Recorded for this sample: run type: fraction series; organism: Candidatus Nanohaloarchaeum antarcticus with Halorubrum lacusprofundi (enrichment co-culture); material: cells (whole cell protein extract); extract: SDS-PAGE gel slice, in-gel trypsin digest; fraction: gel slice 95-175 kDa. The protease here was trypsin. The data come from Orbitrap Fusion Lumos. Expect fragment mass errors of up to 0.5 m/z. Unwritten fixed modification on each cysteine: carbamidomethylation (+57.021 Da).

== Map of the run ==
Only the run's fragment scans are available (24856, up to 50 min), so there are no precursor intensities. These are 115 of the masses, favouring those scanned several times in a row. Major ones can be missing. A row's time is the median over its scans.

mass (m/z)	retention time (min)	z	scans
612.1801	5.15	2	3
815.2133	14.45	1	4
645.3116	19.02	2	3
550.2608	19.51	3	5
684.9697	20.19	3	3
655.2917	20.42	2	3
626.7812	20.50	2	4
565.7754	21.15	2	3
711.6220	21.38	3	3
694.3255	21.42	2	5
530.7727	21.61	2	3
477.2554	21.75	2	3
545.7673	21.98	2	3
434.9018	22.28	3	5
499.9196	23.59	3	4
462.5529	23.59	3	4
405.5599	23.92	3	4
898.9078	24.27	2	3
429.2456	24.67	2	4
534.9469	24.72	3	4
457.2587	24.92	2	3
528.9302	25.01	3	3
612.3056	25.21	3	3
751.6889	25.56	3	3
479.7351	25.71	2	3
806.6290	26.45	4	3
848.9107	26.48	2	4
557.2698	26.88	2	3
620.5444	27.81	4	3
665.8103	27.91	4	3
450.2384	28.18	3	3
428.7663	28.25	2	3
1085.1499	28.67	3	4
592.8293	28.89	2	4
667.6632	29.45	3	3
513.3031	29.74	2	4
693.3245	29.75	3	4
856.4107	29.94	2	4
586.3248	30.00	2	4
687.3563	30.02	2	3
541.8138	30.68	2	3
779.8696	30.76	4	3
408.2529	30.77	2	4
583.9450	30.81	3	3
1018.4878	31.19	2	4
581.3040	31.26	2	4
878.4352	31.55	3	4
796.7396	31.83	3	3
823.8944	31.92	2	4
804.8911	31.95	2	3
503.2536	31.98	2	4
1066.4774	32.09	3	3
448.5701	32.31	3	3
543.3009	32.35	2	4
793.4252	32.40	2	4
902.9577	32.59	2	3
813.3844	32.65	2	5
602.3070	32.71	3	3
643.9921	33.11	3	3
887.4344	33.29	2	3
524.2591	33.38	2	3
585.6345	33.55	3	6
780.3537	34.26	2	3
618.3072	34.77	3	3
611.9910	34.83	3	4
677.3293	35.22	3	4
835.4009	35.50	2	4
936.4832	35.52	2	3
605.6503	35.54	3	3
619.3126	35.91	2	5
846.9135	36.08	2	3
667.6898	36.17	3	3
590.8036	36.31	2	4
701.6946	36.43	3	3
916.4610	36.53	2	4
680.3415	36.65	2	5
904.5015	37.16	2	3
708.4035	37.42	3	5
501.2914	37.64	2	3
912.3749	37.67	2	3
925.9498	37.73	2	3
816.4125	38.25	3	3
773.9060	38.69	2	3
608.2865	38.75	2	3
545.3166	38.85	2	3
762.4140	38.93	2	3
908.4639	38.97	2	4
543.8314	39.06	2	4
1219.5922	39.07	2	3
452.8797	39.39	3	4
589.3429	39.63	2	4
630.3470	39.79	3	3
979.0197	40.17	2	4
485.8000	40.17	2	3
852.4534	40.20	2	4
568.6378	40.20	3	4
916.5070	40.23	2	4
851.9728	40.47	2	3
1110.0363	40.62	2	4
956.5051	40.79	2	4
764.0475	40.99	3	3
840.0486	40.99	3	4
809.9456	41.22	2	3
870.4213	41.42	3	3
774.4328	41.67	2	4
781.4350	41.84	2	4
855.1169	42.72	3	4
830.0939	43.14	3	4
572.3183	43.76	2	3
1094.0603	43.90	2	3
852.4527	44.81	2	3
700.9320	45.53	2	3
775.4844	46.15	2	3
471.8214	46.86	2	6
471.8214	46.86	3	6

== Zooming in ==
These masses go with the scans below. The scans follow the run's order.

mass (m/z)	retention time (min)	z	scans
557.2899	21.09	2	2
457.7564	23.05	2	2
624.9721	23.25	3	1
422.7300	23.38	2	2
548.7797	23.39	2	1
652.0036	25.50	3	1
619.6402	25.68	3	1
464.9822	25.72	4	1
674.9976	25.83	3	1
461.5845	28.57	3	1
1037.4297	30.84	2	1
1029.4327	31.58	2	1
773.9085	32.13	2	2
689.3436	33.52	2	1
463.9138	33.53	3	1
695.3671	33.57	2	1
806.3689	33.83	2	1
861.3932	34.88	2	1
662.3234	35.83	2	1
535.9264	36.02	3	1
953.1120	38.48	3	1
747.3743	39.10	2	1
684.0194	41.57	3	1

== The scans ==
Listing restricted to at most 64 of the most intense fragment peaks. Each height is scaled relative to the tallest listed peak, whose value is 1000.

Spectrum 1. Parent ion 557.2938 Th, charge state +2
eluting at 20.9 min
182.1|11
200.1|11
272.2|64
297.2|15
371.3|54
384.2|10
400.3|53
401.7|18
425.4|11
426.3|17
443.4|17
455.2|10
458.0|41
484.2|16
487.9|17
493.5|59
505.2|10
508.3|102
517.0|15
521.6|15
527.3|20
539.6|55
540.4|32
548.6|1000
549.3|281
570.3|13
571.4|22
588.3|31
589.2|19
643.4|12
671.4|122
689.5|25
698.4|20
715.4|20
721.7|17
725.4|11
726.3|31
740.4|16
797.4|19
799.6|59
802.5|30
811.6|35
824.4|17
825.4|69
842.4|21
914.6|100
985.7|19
Peptide: QADKYHVPR [secure]
Interpreted peaks: 548.6 parent-H2O^2; 671.4 y5; 508.3 y4; 914.6 y7; 825.4 b7-NH3; 272.2 y2; 799.6 y6; 493.5 y8^2; 371.3 y3; 400.3 y6^2; 458.0 y7^2; 588.3 b5-H2O; 726.3 b6-NH3; 842.4 b7

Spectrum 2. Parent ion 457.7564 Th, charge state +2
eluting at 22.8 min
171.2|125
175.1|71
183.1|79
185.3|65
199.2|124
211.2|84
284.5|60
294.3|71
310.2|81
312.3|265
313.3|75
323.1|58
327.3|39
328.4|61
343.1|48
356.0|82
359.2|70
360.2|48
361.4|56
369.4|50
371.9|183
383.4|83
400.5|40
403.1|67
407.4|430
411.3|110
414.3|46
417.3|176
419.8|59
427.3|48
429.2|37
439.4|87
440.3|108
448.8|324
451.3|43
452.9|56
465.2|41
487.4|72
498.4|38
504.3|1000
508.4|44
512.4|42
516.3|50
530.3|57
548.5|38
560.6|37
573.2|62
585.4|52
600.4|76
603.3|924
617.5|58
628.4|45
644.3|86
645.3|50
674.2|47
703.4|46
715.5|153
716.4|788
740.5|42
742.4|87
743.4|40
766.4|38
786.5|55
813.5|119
Peptide: unidentified

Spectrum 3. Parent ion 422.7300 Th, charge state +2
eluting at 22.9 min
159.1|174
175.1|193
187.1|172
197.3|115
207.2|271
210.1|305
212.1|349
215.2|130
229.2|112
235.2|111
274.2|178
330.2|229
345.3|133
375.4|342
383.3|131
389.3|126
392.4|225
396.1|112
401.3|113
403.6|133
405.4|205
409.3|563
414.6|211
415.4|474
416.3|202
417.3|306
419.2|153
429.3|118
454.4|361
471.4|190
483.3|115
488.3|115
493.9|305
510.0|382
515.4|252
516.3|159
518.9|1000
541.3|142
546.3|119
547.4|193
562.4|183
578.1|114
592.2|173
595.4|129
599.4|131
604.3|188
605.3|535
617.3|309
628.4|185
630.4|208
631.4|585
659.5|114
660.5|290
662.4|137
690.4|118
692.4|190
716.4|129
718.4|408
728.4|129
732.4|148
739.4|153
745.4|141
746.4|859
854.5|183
Peptide: VDDVAVAR [probable]
Interpreted peaks: 515.4 y5; 330.2 b3; 630.4 y6; 175.1 y1; 187.1 a2; 745.4 y7; 345.3 y3; 599.4 b6; 215.2 b2; 728.4 y7-NH3; 429.3 b4; 197.3 b2-H2O; 229.2 y2-NH3

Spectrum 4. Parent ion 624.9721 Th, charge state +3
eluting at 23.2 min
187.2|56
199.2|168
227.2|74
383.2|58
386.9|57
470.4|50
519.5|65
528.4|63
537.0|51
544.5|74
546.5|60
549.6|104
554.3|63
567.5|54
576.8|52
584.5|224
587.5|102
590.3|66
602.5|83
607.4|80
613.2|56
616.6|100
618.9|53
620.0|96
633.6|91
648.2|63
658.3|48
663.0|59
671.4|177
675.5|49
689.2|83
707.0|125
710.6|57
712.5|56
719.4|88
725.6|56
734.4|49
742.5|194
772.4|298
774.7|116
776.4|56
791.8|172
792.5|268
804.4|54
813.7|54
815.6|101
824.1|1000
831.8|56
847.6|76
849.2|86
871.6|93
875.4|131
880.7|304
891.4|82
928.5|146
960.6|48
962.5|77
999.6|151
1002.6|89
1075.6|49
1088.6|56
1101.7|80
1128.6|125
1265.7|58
Peptide: ILYAM[+15.9949]HEAGVTSNSAHR [secure]
Interpreted peaks: 824.1 y15^2; 880.7 y16^2; 772.4 y7; 584.5 y5; 742.5 y14^2; 671.4 y6; 199.2 a2; 999.6 y10; 928.5 y9; 707.0 y13^2; 1128.6 y11; 587.5 y16^3; 871.6 y8 or y16-H2O^2; 633.6 y12^2; 1002.6 b9; 1101.7 b10; 227.2 b2; 1265.7 y12; 383.2 y3; 386.9 y7^2; 470.4 y4

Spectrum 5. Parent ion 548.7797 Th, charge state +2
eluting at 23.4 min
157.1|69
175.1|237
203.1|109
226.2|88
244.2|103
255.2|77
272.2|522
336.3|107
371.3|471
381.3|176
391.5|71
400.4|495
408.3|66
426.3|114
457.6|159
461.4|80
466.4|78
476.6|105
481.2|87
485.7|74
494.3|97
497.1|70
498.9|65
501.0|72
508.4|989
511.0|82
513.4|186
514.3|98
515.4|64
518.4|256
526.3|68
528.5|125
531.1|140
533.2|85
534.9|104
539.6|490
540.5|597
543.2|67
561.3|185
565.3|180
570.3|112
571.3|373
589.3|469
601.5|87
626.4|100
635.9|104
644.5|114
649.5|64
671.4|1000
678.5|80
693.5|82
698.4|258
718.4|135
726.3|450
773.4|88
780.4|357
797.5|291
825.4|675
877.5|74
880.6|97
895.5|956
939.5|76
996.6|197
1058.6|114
Compared with scan 1, this peptide measures about 17.03 Da lighter. The peaks in common include scan 1's y2, y3, y4, y5 and y6^2. Moved by the same mass: scan 1's b7 to 825.4.
Peptide: [-17.0265]-QADKYHVPR [secure]
Interpreted peaks: 671.4 y5; 508.4 y4; 825.4 b7; 272.2 y2; 400.4 y6^2; 539.6 parent-H2O^2; 371.3 y3; 589.3 b5; 726.3 b6; 571.3 b5-H2O; 175.1 y1; 561.3 a5; 426.3 b4; 336.3 y5^2; 255.2 y2-NH3; 157.1 y1-H2O; 408.3 b4-H2O

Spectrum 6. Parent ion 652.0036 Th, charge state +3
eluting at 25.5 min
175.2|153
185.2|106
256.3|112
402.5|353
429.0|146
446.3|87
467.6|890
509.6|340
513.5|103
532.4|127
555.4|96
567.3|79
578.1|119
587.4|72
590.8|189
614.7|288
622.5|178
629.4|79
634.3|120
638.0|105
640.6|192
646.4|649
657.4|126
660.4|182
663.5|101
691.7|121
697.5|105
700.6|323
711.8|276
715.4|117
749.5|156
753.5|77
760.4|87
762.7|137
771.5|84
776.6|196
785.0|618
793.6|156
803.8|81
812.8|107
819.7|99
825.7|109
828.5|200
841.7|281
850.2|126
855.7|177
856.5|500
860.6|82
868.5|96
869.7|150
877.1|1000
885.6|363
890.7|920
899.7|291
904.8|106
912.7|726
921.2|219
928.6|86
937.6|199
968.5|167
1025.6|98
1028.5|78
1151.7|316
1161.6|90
Peptide: IAAIADRPEVDRDEVER [secure]
Interpreted peaks: 890.7 b16^2; 467.6 y11^3; 646.4 parent-H2O^3; 885.6 y15^2; 402.5 y6^2; 509.6 y8^2; 700.6 y11^2; 1151.7 b11; 614.7 y16^3; 711.8 b13^2; 921.2 y16^2; 937.6 b9; 776.6 b14^2; 590.8 y15^3; 622.5 y10^2; 793.6 y13^2; 175.2 y1; 532.4 y4; 850.2 y14^2; 256.3 b3; 185.2 b2; 555.4 b6; 629.4 y5-H2O

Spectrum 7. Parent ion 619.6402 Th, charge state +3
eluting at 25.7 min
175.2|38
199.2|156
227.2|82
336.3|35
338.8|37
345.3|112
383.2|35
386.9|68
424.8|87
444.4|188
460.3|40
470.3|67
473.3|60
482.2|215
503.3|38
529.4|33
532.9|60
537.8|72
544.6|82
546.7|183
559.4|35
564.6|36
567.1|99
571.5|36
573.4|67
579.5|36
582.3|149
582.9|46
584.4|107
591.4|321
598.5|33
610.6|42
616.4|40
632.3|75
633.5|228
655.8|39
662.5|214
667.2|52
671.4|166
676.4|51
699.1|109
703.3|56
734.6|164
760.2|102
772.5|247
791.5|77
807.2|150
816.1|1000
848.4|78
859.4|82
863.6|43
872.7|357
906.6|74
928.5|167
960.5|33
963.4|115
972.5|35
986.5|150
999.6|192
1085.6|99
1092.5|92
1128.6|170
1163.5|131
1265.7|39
Relative to scan 4, this peptide measures about 16.00 Da lighter. Recurring here: scan 4's y6, y7, y7^2, y9, y10, y11, y12 and y12^2. Shifted by that mass, divided by the ion's charge: that scan's b9 to 986.5, b10 to 1085.6, y13^2 to 699.1, y14^2 to 734.6, y15^2 to 816.1.
Peptide: ILYAMHEAGVTSNSAHR [secure]
Interpreted peaks: 816.1 y15^2; 872.7 y16^2; 772.5 y7; 633.5 y12^2; 999.6 y10; 1128.6 y11; 928.5 y9; 671.4 y6; 734.6 y14^2; 199.2 a2; 986.5 b9; 807.2 y15-H2O^2; 582.3 y16^3; 699.1 y13^2; 584.4 y5; 1085.6 b10; 227.2 b2; 544.6 y15^3; 386.9 y7^2; 470.3 y4; 863.6 y16-H2O^2; 1265.7 y12; 175.2 y1; 383.2 y3; 336.3 y6^2

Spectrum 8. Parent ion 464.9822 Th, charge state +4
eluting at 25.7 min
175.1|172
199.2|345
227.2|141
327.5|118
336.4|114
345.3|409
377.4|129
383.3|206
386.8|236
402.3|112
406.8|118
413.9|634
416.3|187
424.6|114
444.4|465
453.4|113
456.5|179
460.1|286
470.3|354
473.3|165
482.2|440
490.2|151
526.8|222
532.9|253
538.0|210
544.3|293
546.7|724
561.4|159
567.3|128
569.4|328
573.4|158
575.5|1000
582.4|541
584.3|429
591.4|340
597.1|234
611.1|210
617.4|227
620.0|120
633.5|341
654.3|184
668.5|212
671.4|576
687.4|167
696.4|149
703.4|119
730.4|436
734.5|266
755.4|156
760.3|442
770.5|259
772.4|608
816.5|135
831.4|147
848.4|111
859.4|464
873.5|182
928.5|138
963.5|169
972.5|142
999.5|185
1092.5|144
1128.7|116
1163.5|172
The same neutral mass as scan 7, in a different charge state and at about the same time. The peaks in common include that scan's y7, y7^2, y9, y10, y11, y12^2, y14^2 and y16^3.
Peptide: ILYAMHEAGVTSNSAHR [secure]
Interpreted peaks: 772.4 y7; 671.4 y6; 582.4 y16^3; 584.3 y5; 470.3 y4; 199.2 a2; 633.5 y12^2; 734.5 y14^2; 386.8 y7^2; 383.3 y3; 999.5 y10; 654.3 y6-NH3; 175.1 y1; 755.4 y7-NH3; 490.2 y14^3; 227.2 b2; 928.5 y9; 567.3 y5-NH3; 1128.7 y11; 336.4 y6^2

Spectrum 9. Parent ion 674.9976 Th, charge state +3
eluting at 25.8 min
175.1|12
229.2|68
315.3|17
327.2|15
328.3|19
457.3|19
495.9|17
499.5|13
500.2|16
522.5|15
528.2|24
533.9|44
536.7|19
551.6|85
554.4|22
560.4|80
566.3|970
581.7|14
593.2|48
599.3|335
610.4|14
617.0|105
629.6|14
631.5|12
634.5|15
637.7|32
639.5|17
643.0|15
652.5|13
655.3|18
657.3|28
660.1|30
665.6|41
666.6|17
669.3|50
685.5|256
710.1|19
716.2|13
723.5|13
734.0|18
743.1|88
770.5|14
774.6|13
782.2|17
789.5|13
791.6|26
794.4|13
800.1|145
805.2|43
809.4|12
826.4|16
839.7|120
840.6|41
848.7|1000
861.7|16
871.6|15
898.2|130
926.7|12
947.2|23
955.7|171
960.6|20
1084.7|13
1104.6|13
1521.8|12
Peptide: IDVPNDHMGAASGEIQGRR [secure]
Interpreted peaks: 848.7 y16^2; 566.3 y16^3; 599.3 y17^3; 685.5 y13^2; 955.7 y18^2; 800.1 y15^2; 898.2 y17^2; 839.7 y16-H2O^2 or y16-NH3^2; 617.0 y12^2; 743.1 y14^2; 551.6 y11^2; 229.2 b2; 669.3 parent-H2O^3; 533.9 y15^3

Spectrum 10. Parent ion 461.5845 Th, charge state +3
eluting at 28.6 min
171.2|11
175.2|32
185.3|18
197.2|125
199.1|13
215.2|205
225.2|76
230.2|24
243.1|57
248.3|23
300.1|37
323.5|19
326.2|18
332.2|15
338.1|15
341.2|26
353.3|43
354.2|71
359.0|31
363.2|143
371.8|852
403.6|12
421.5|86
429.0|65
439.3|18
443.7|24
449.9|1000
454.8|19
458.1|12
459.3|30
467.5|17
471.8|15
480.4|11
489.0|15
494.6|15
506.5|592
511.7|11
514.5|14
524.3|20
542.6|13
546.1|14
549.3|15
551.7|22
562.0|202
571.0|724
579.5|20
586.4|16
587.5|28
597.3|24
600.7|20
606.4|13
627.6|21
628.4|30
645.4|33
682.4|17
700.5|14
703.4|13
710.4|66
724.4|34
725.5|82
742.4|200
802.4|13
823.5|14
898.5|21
Peptide: EIEIGVPGEAGRR [secure]
Interpreted peaks: 449.9 y9^2; 371.8 y7^2; 571.0 y11^2; 506.5 y10^2; 215.2 a2; 562.0 y11-H2O^2; 742.4 y7; 421.5 y8^2; 725.5 y7-NH3; 225.2 b2-H2O; 354.2 b3-H2O; 243.1 b2; 724.4 y7-H2O; 645.4 y6; 175.2 y1; 459.3 y4; 230.2 y4^2; 898.5 y9; 627.6 y12^2; 524.3 b5-H2O

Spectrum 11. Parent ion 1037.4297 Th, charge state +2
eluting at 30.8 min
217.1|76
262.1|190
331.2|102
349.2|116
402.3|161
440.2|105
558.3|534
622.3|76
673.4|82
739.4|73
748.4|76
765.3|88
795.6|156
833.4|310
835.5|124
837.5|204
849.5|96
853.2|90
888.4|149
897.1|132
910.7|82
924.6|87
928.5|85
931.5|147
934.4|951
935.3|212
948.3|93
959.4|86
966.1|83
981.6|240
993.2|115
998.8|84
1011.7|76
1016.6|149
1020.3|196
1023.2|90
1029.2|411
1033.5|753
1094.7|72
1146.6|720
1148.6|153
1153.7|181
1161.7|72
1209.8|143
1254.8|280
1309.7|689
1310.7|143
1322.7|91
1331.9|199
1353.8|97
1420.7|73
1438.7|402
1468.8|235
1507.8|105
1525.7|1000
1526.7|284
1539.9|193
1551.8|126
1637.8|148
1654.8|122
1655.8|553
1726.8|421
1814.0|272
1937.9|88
Peptide: M[+15.9949]NSAESEYLVTCDGYYR [secure]
Interpreted peaks: 1525.7 y12; 934.4 y7; 1033.5 y8; 1146.6 y9; 1309.7 y10; 558.3 y4; 1438.7 y11; 833.4 y6; 1526.7 y12 M+1; 935.3 y7 M+1; 262.1 b2; 402.3 b4-H2O; 1637.8 y13-NH3; 1310.7 y10 M+1; 1654.8 y13; 349.2 b3; 1507.8 y12-H2O; 331.2 b3-H2O; 765.3 b7; 928.5 b8; 673.4 y5; 748.4 b7-NH3; 1420.7 y11-H2O

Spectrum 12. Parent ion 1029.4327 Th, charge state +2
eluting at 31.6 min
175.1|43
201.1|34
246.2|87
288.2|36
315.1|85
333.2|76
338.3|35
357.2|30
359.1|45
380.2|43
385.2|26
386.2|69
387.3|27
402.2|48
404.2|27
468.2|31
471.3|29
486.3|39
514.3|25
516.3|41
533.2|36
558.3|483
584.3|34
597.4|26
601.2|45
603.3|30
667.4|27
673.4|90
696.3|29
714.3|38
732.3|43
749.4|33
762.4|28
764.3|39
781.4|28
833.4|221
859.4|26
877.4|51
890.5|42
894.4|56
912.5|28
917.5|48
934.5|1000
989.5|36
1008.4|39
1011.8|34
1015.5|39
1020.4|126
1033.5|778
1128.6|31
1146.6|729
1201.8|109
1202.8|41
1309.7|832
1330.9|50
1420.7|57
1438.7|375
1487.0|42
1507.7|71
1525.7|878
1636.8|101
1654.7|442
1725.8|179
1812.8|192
Compared with scan 11, this peptide measures about 15.99 Da lighter. Recurring here: scan 11's y6, y7, y8, y9, y10, y11, y12 and y13. Moved by the same mass: scan 11's b2 to 246.2, b3 to 333.2, b7 to 749.4, b8 to 912.5.
Peptide: MNSAESEYLVTCDGYYR [secure]
Interpreted peaks: 934.5 y7; 1525.7 y12; 1309.7 y10; 1033.5 y8; 1146.6 y9; 558.3 y4; 1654.7 y13; 1438.7 y11; 833.4 y6; 1812.8 y15; 1725.8 y14; 1020.4 parent-H2O^2; 1636.8 y13-H2O; 673.4 y5; 246.2 b2; 315.1 b3-H2O; 333.2 b3; 1507.7 y12-H2O; 386.2 b4-H2O; 1420.7 y11-H2O; 894.4 b8-H2O; 917.5 y7-NH3; 175.1 y1; 732.3 b7-NH3; 516.3 b5-NH3; 1008.4 b9-NH3; 1015.5 y8-H2O; 533.2 b5; 338.3 y2; 749.4 b7; 1128.6 y9-H2O; 603.3 b6-NH3; 912.5 b8; 404.2 b4

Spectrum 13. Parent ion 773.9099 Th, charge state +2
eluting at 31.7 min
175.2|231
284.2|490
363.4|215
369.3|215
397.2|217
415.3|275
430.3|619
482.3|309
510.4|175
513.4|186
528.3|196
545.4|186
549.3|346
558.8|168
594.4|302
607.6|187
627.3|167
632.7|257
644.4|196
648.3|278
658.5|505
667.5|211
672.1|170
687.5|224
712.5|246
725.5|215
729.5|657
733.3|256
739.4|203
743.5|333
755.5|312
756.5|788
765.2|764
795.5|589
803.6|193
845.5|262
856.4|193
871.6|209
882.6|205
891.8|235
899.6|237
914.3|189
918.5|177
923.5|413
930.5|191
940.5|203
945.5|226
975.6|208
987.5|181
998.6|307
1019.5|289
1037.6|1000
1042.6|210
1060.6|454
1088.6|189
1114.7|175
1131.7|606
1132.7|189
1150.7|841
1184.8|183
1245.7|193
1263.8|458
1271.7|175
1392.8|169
Peptide: GPELLNKFVGESEK [secure]
Interpreted peaks: 1037.6 y9; 1150.7 y10; 765.2 parent-H2O^2; 795.5 y7; 284.2 b3; 1263.8 y11; 923.5 y8; 549.3 y5; 998.6 b9; 1019.5 y9-H2O; 648.3 y6; 899.6 b8; 397.2 b4; 363.4 y3; 369.3 a4; 882.6 b8-NH3; 528.3 b10^2; 1245.7 y11-H2O; 1184.8 b11; 1271.7 b12; 510.4 b5; 1392.8 y12

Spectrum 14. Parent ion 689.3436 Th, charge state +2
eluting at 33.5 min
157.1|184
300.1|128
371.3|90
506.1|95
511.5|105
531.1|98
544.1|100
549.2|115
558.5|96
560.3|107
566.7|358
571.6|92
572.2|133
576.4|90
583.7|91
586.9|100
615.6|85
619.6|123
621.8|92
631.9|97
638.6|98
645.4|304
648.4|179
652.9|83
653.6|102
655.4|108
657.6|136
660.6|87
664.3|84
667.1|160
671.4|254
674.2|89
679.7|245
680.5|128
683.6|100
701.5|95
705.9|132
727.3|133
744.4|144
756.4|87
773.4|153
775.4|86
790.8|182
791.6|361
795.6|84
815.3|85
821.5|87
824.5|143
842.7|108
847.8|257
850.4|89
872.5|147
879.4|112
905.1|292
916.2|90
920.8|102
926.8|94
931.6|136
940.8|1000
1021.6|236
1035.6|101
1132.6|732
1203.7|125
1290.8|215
Peptide: unknown

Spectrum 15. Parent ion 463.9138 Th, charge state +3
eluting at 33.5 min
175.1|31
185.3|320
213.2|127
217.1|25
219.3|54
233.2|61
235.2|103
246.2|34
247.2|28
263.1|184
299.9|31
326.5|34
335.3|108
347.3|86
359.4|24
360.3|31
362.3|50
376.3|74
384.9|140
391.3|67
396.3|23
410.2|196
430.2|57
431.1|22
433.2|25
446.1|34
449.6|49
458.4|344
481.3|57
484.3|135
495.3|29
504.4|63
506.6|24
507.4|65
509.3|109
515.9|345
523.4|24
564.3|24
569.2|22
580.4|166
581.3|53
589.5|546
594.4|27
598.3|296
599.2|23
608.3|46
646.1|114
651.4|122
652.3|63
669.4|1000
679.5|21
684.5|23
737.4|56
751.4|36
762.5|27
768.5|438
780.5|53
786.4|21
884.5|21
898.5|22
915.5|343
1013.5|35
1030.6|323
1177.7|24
Peptide: VLFDFVANHTAR [secure]
Interpreted peaks: 669.4 y6; 589.5 y10^2; 768.5 y7; 515.9 y9^2; 458.4 y8^2; 915.5 y8; 1030.6 y9; 185.3 a2; 598.3 y5; 580.4 y10-H2O^2 or y5-H2O; 384.9 y7^2; 484.3 y4; 213.2 b2; 651.4 y6-H2O; 646.1 y11^2; 335.3 y6^2; 347.3 y3; 608.3 b11^2; 751.4 y7-NH3; 1013.5 y9-NH3; 246.2 y2; 360.3 b3; 175.1 y1; 594.4 a5; 1177.7 y10; 599.2 y5 M+1; 898.5 y8-NH3

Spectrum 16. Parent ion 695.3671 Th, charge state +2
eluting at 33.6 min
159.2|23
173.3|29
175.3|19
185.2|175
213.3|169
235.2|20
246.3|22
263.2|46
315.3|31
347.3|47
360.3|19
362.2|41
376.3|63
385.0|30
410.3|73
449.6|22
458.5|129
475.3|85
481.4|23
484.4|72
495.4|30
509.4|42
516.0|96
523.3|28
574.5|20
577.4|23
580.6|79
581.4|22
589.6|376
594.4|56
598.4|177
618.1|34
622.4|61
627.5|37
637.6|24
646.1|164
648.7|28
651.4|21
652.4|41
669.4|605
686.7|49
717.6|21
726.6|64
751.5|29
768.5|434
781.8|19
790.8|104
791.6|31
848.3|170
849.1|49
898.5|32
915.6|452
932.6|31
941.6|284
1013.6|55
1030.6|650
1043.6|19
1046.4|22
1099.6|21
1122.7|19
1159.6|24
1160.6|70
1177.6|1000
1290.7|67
Same neutral mass as scan 15, in a different charge state and at about the same time. The peaks in common include that scan's y7^2, y8, y8^2, y9, y9^2, y10, y10^2 and y11^2.
Peptide: VLFDFVANHTAR [secure]
Interpreted peaks: 1177.6 y10; 1030.6 y9; 669.4 y6; 915.6 y8; 768.5 y7; 589.6 y10^2; 598.4 y5; 185.2 a2; 213.3 b2; 646.1 y11^2; 458.5 y8^2; 516.0 y9^2; 475.3 b4; 484.4 y4; 1160.6 y10-NH3; 1290.7 y11; 622.4 b5; 594.4 a5; 1013.6 y9-NH3; 347.3 y3; 652.4 y6-NH3; 898.5 y8-NH3; 385.0 y7^2; 751.5 y7-NH3; 1159.6 y10-H2O; 246.3 y2; 651.4 y6-H2O; 360.3 b3; 1043.6 b9; 175.3 y1

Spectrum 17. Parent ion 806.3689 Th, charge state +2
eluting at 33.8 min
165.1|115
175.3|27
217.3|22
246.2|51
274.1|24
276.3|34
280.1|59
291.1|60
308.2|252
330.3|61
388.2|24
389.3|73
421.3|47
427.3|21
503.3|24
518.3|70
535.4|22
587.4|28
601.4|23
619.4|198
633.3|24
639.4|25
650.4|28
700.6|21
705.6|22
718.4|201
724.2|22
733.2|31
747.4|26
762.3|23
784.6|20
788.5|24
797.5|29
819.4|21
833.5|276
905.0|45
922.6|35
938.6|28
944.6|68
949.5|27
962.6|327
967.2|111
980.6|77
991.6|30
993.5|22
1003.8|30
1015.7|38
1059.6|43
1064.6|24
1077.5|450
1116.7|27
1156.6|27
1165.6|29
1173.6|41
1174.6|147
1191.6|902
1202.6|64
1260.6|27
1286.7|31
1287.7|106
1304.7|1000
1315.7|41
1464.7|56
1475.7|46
Peptide: FCLNDEDVTELTR [secure]
Interpreted peaks: 1304.7 y11; 1191.6 y10; 1077.5 y9; 962.6 y8; 833.5 y7; 308.2 b2; 718.4 y6; 619.4 y5; 1174.6 y10-NH3; 1287.7 y11-NH3; 389.3 y3; 944.6 y8-H2O; 291.1 b2-NH3; 280.1 a2; 1464.7 y12; 421.3 b3; 1059.6 y9-H2O; 1173.6 y10-H2O; 276.3 y2; 1286.7 y11-H2O; 797.5 parent-H2O^2; 650.4 b5; 175.3 y1; 633.3 b5-NH3; 601.4 y5-H2O; 762.3 b6-NH3; 535.4 b4; 993.5 b8

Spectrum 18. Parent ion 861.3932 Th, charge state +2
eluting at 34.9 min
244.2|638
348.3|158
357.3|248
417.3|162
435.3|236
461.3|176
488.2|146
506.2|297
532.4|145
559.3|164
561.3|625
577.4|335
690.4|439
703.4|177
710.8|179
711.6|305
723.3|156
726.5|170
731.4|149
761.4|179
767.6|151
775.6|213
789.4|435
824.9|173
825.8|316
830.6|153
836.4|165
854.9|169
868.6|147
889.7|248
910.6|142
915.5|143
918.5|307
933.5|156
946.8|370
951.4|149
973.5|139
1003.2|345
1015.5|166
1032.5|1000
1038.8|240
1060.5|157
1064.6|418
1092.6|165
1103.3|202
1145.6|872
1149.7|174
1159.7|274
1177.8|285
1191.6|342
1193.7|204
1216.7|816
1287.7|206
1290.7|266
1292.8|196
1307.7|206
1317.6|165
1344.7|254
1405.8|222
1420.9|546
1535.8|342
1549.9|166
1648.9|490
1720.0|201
Peptide: DDFGAALNEVEPSAMR [secure]
Interpreted peaks: 1032.5 y9; 1145.6 y10; 1216.7 y11; 561.3 y5; 690.4 y6 or b7; 789.4 y7; 577.4 b6; 918.5 y8; 506.2 b5; 1344.7 y13; 435.3 b4; 1287.7 y12; 1015.5 b10-NH3 or y9-NH3; 1317.6 a13; 559.3 b6-H2O; 417.3 b4-H2O; 933.5 b9; 488.2 b5-H2O; 915.5 b9-H2O

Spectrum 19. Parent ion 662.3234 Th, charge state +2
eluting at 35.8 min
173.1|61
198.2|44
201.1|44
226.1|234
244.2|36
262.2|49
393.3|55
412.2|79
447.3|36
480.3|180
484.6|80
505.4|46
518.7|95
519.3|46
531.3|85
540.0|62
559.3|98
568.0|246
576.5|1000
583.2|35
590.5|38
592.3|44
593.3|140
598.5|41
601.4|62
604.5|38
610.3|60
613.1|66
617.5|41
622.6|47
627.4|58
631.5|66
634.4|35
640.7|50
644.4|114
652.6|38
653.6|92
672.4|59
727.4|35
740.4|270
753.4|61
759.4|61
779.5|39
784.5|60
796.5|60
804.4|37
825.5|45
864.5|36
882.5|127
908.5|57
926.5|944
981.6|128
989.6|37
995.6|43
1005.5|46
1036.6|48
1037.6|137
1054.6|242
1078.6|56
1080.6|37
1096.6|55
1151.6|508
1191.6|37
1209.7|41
Peptide: ATPQWFISMDK [secure]
Interpreted peaks: 576.5 y9^2; 926.5 y7; 1151.6 y9; 740.4 y6; 1054.6 y8; 480.3 y4; 593.3 y5; 1037.6 y8-NH3; 653.6 parent-H2O^2; 173.1 b2; 908.5 y7-H2O; 393.3 y3; 262.2 y2; 1036.6 y8-H2O; 244.2 y2-H2O

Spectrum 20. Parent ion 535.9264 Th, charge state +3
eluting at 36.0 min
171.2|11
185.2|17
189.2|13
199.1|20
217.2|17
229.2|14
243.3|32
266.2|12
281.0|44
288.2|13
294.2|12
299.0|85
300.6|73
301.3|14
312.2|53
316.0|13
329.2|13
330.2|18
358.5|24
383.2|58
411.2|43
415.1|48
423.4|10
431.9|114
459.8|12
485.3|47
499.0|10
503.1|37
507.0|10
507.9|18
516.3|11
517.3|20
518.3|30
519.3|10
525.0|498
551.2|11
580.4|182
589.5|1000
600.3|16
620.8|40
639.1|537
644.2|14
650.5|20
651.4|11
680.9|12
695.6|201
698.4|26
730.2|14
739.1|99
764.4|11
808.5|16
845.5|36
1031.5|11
Peptide: ESLVEWFDDRGPR [secure]
Interpreted peaks: 589.5 y9^2; 639.1 y10^2; 525.0 y8^2; 695.6 y11^2; 580.4 y9-H2O^2; 431.9 y7^2; 739.1 y12^2; 300.6 y5^2; 485.3 y4; 411.2 b4-H2O; 845.5 y7-NH3; 243.3 y4^2; 358.5 y6^2; 199.1 b2-H2O

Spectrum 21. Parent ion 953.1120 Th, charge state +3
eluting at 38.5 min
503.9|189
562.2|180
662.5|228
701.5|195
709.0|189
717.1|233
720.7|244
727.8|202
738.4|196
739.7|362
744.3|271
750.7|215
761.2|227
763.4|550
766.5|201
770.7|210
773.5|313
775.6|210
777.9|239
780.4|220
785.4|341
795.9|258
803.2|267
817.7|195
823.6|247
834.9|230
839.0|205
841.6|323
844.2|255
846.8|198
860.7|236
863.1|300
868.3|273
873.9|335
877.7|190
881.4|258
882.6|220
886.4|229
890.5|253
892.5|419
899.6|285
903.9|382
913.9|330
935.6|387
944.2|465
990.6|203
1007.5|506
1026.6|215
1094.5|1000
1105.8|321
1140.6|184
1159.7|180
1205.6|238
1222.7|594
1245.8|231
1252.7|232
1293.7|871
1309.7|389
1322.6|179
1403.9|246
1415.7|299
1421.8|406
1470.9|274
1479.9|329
Peptide: GYTEEITESLAELQAQSDETSTAVER [probable]
Interpreted peaks: 1094.5 y10; 1293.7 y12; 1222.7 y11; 763.4 y7; 1007.5 y9; 892.5 y8; 1421.8 y13; 868.3 y16^2; 823.6 y15-H2O^2; 1205.6 y11-NH3; 662.5 y6 or b12^2; 562.2 b5-H2O

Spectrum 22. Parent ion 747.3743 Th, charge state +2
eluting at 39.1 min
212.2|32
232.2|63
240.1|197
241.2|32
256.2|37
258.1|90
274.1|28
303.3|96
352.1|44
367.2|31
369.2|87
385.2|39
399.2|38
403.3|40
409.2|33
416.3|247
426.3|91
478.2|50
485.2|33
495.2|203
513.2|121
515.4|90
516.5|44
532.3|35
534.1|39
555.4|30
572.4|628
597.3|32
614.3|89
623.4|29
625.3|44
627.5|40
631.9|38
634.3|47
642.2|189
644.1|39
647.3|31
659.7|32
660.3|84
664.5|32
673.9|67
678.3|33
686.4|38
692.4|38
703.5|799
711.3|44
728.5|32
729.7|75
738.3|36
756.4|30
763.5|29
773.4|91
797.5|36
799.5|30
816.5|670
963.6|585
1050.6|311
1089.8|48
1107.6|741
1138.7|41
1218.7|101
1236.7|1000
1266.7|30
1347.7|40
Peptide: EQEGSFLMGVLAGR [secure]
Interpreted peaks: 1236.7 y12; 703.5 y7; 1107.6 y11; 816.5 y8; 572.4 y6; 963.6 y9; 1050.6 y10; 416.3 y4; 240.1 b2-H2O; 513.2 b5-H2O; 1218.7 y12-H2O; 303.3 y3; 773.4 b7-H2O; 426.3 b4-H2O; 515.4 y5; 258.1 b2; 369.2 b3-H2O; 660.3 b6-H2O; 232.2 y2; 1347.7 y13-NH3; 399.2 y4-NH3; 686.4 y7-NH3; 678.3 b6; 555.4 y6-NH3; 799.5 y8-NH3; 763.5 a7

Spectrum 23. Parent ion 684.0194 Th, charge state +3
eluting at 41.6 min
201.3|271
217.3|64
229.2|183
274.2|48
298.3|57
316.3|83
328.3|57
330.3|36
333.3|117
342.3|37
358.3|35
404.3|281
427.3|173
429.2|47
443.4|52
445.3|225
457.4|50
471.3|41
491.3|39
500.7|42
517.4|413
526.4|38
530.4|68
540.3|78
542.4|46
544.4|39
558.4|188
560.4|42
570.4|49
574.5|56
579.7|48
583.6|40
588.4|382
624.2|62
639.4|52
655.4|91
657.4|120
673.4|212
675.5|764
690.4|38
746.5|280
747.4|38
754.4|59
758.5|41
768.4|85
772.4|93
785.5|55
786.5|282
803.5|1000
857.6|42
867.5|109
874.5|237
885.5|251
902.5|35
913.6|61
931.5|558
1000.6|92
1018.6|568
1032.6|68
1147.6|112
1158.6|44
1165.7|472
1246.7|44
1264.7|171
Peptide: DLSEIDIVFSGAGASAIASAR [secure]
Interpreted peaks: 803.5 y9; 675.5 y7; 1018.6 y12; 931.5 y11; 1165.7 y13; 517.4 y5; 588.4 y6; 786.5 b7; 404.3 y4; 746.5 y8; 201.3 a2; 885.5 b8; 874.5 y10; 445.3 b4; 673.4 b6; 558.4 b5; 229.2 b2; 427.3 b4-H2O; 1264.7 y14; 657.4 y7-H2O; 333.3 y3; 1147.6 y13-H2O; 867.5 b8-H2O; 1000.6 y12-H2O; 655.4 b6-H2O; 768.4 b7-H2O; 316.3 b3; 540.3 b5-H2O; 1032.6 b9; 530.4 a5; 913.6 y11-H2O; 298.3 b3-H2O; 574.5 y13-H2O^2; 785.5 y9-H2O; 457.4 y11-H2O^2; 570.4 y6-H2O; 1246.7 y14-H2O; 1158.6 b11-H2O; 560.4 b10^2; 583.6 y13^2; 747.4 y8 M+1

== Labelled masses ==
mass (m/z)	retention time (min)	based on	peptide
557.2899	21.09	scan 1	QADKYHVPR
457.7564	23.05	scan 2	unknown
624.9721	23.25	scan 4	ILYAM[+15.9949]HEAGVTSNSAHR
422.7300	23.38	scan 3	VDDVAVAR
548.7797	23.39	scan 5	[-17.0265]-QADKYHVPR
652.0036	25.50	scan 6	IAAIADRPEVDRDEVER
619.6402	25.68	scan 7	ILYAMHEAGVTSNSAHR
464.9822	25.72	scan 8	ILYAMHEAGVTSNSAHR
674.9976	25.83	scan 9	IDVPNDHMGAASGEIQGRR
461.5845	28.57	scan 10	EIEIGVPGEAGRR
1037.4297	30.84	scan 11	M[+15.9949]NSAESEYLVTCDGYYR
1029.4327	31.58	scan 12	MNSAESEYLVTCDGYYR
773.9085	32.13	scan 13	GPELLNKFVGESEK
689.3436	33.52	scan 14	unknown
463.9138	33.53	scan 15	VLFDFVANHTAR
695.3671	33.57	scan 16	VLFDFVANHTAR
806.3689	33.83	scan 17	FCLNDEDVTELTR
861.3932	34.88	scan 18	DDFGAALNEVEPSAMR
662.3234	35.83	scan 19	ATPQWFISMDK
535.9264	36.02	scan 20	ESLVEWFDDRGPR
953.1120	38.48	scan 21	GYTEEITESLAELQAQSDETSTAVER
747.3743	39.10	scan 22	EQEGSFLMGVLAGR
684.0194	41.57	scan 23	DLSEIDIVFSGAGASAIASAR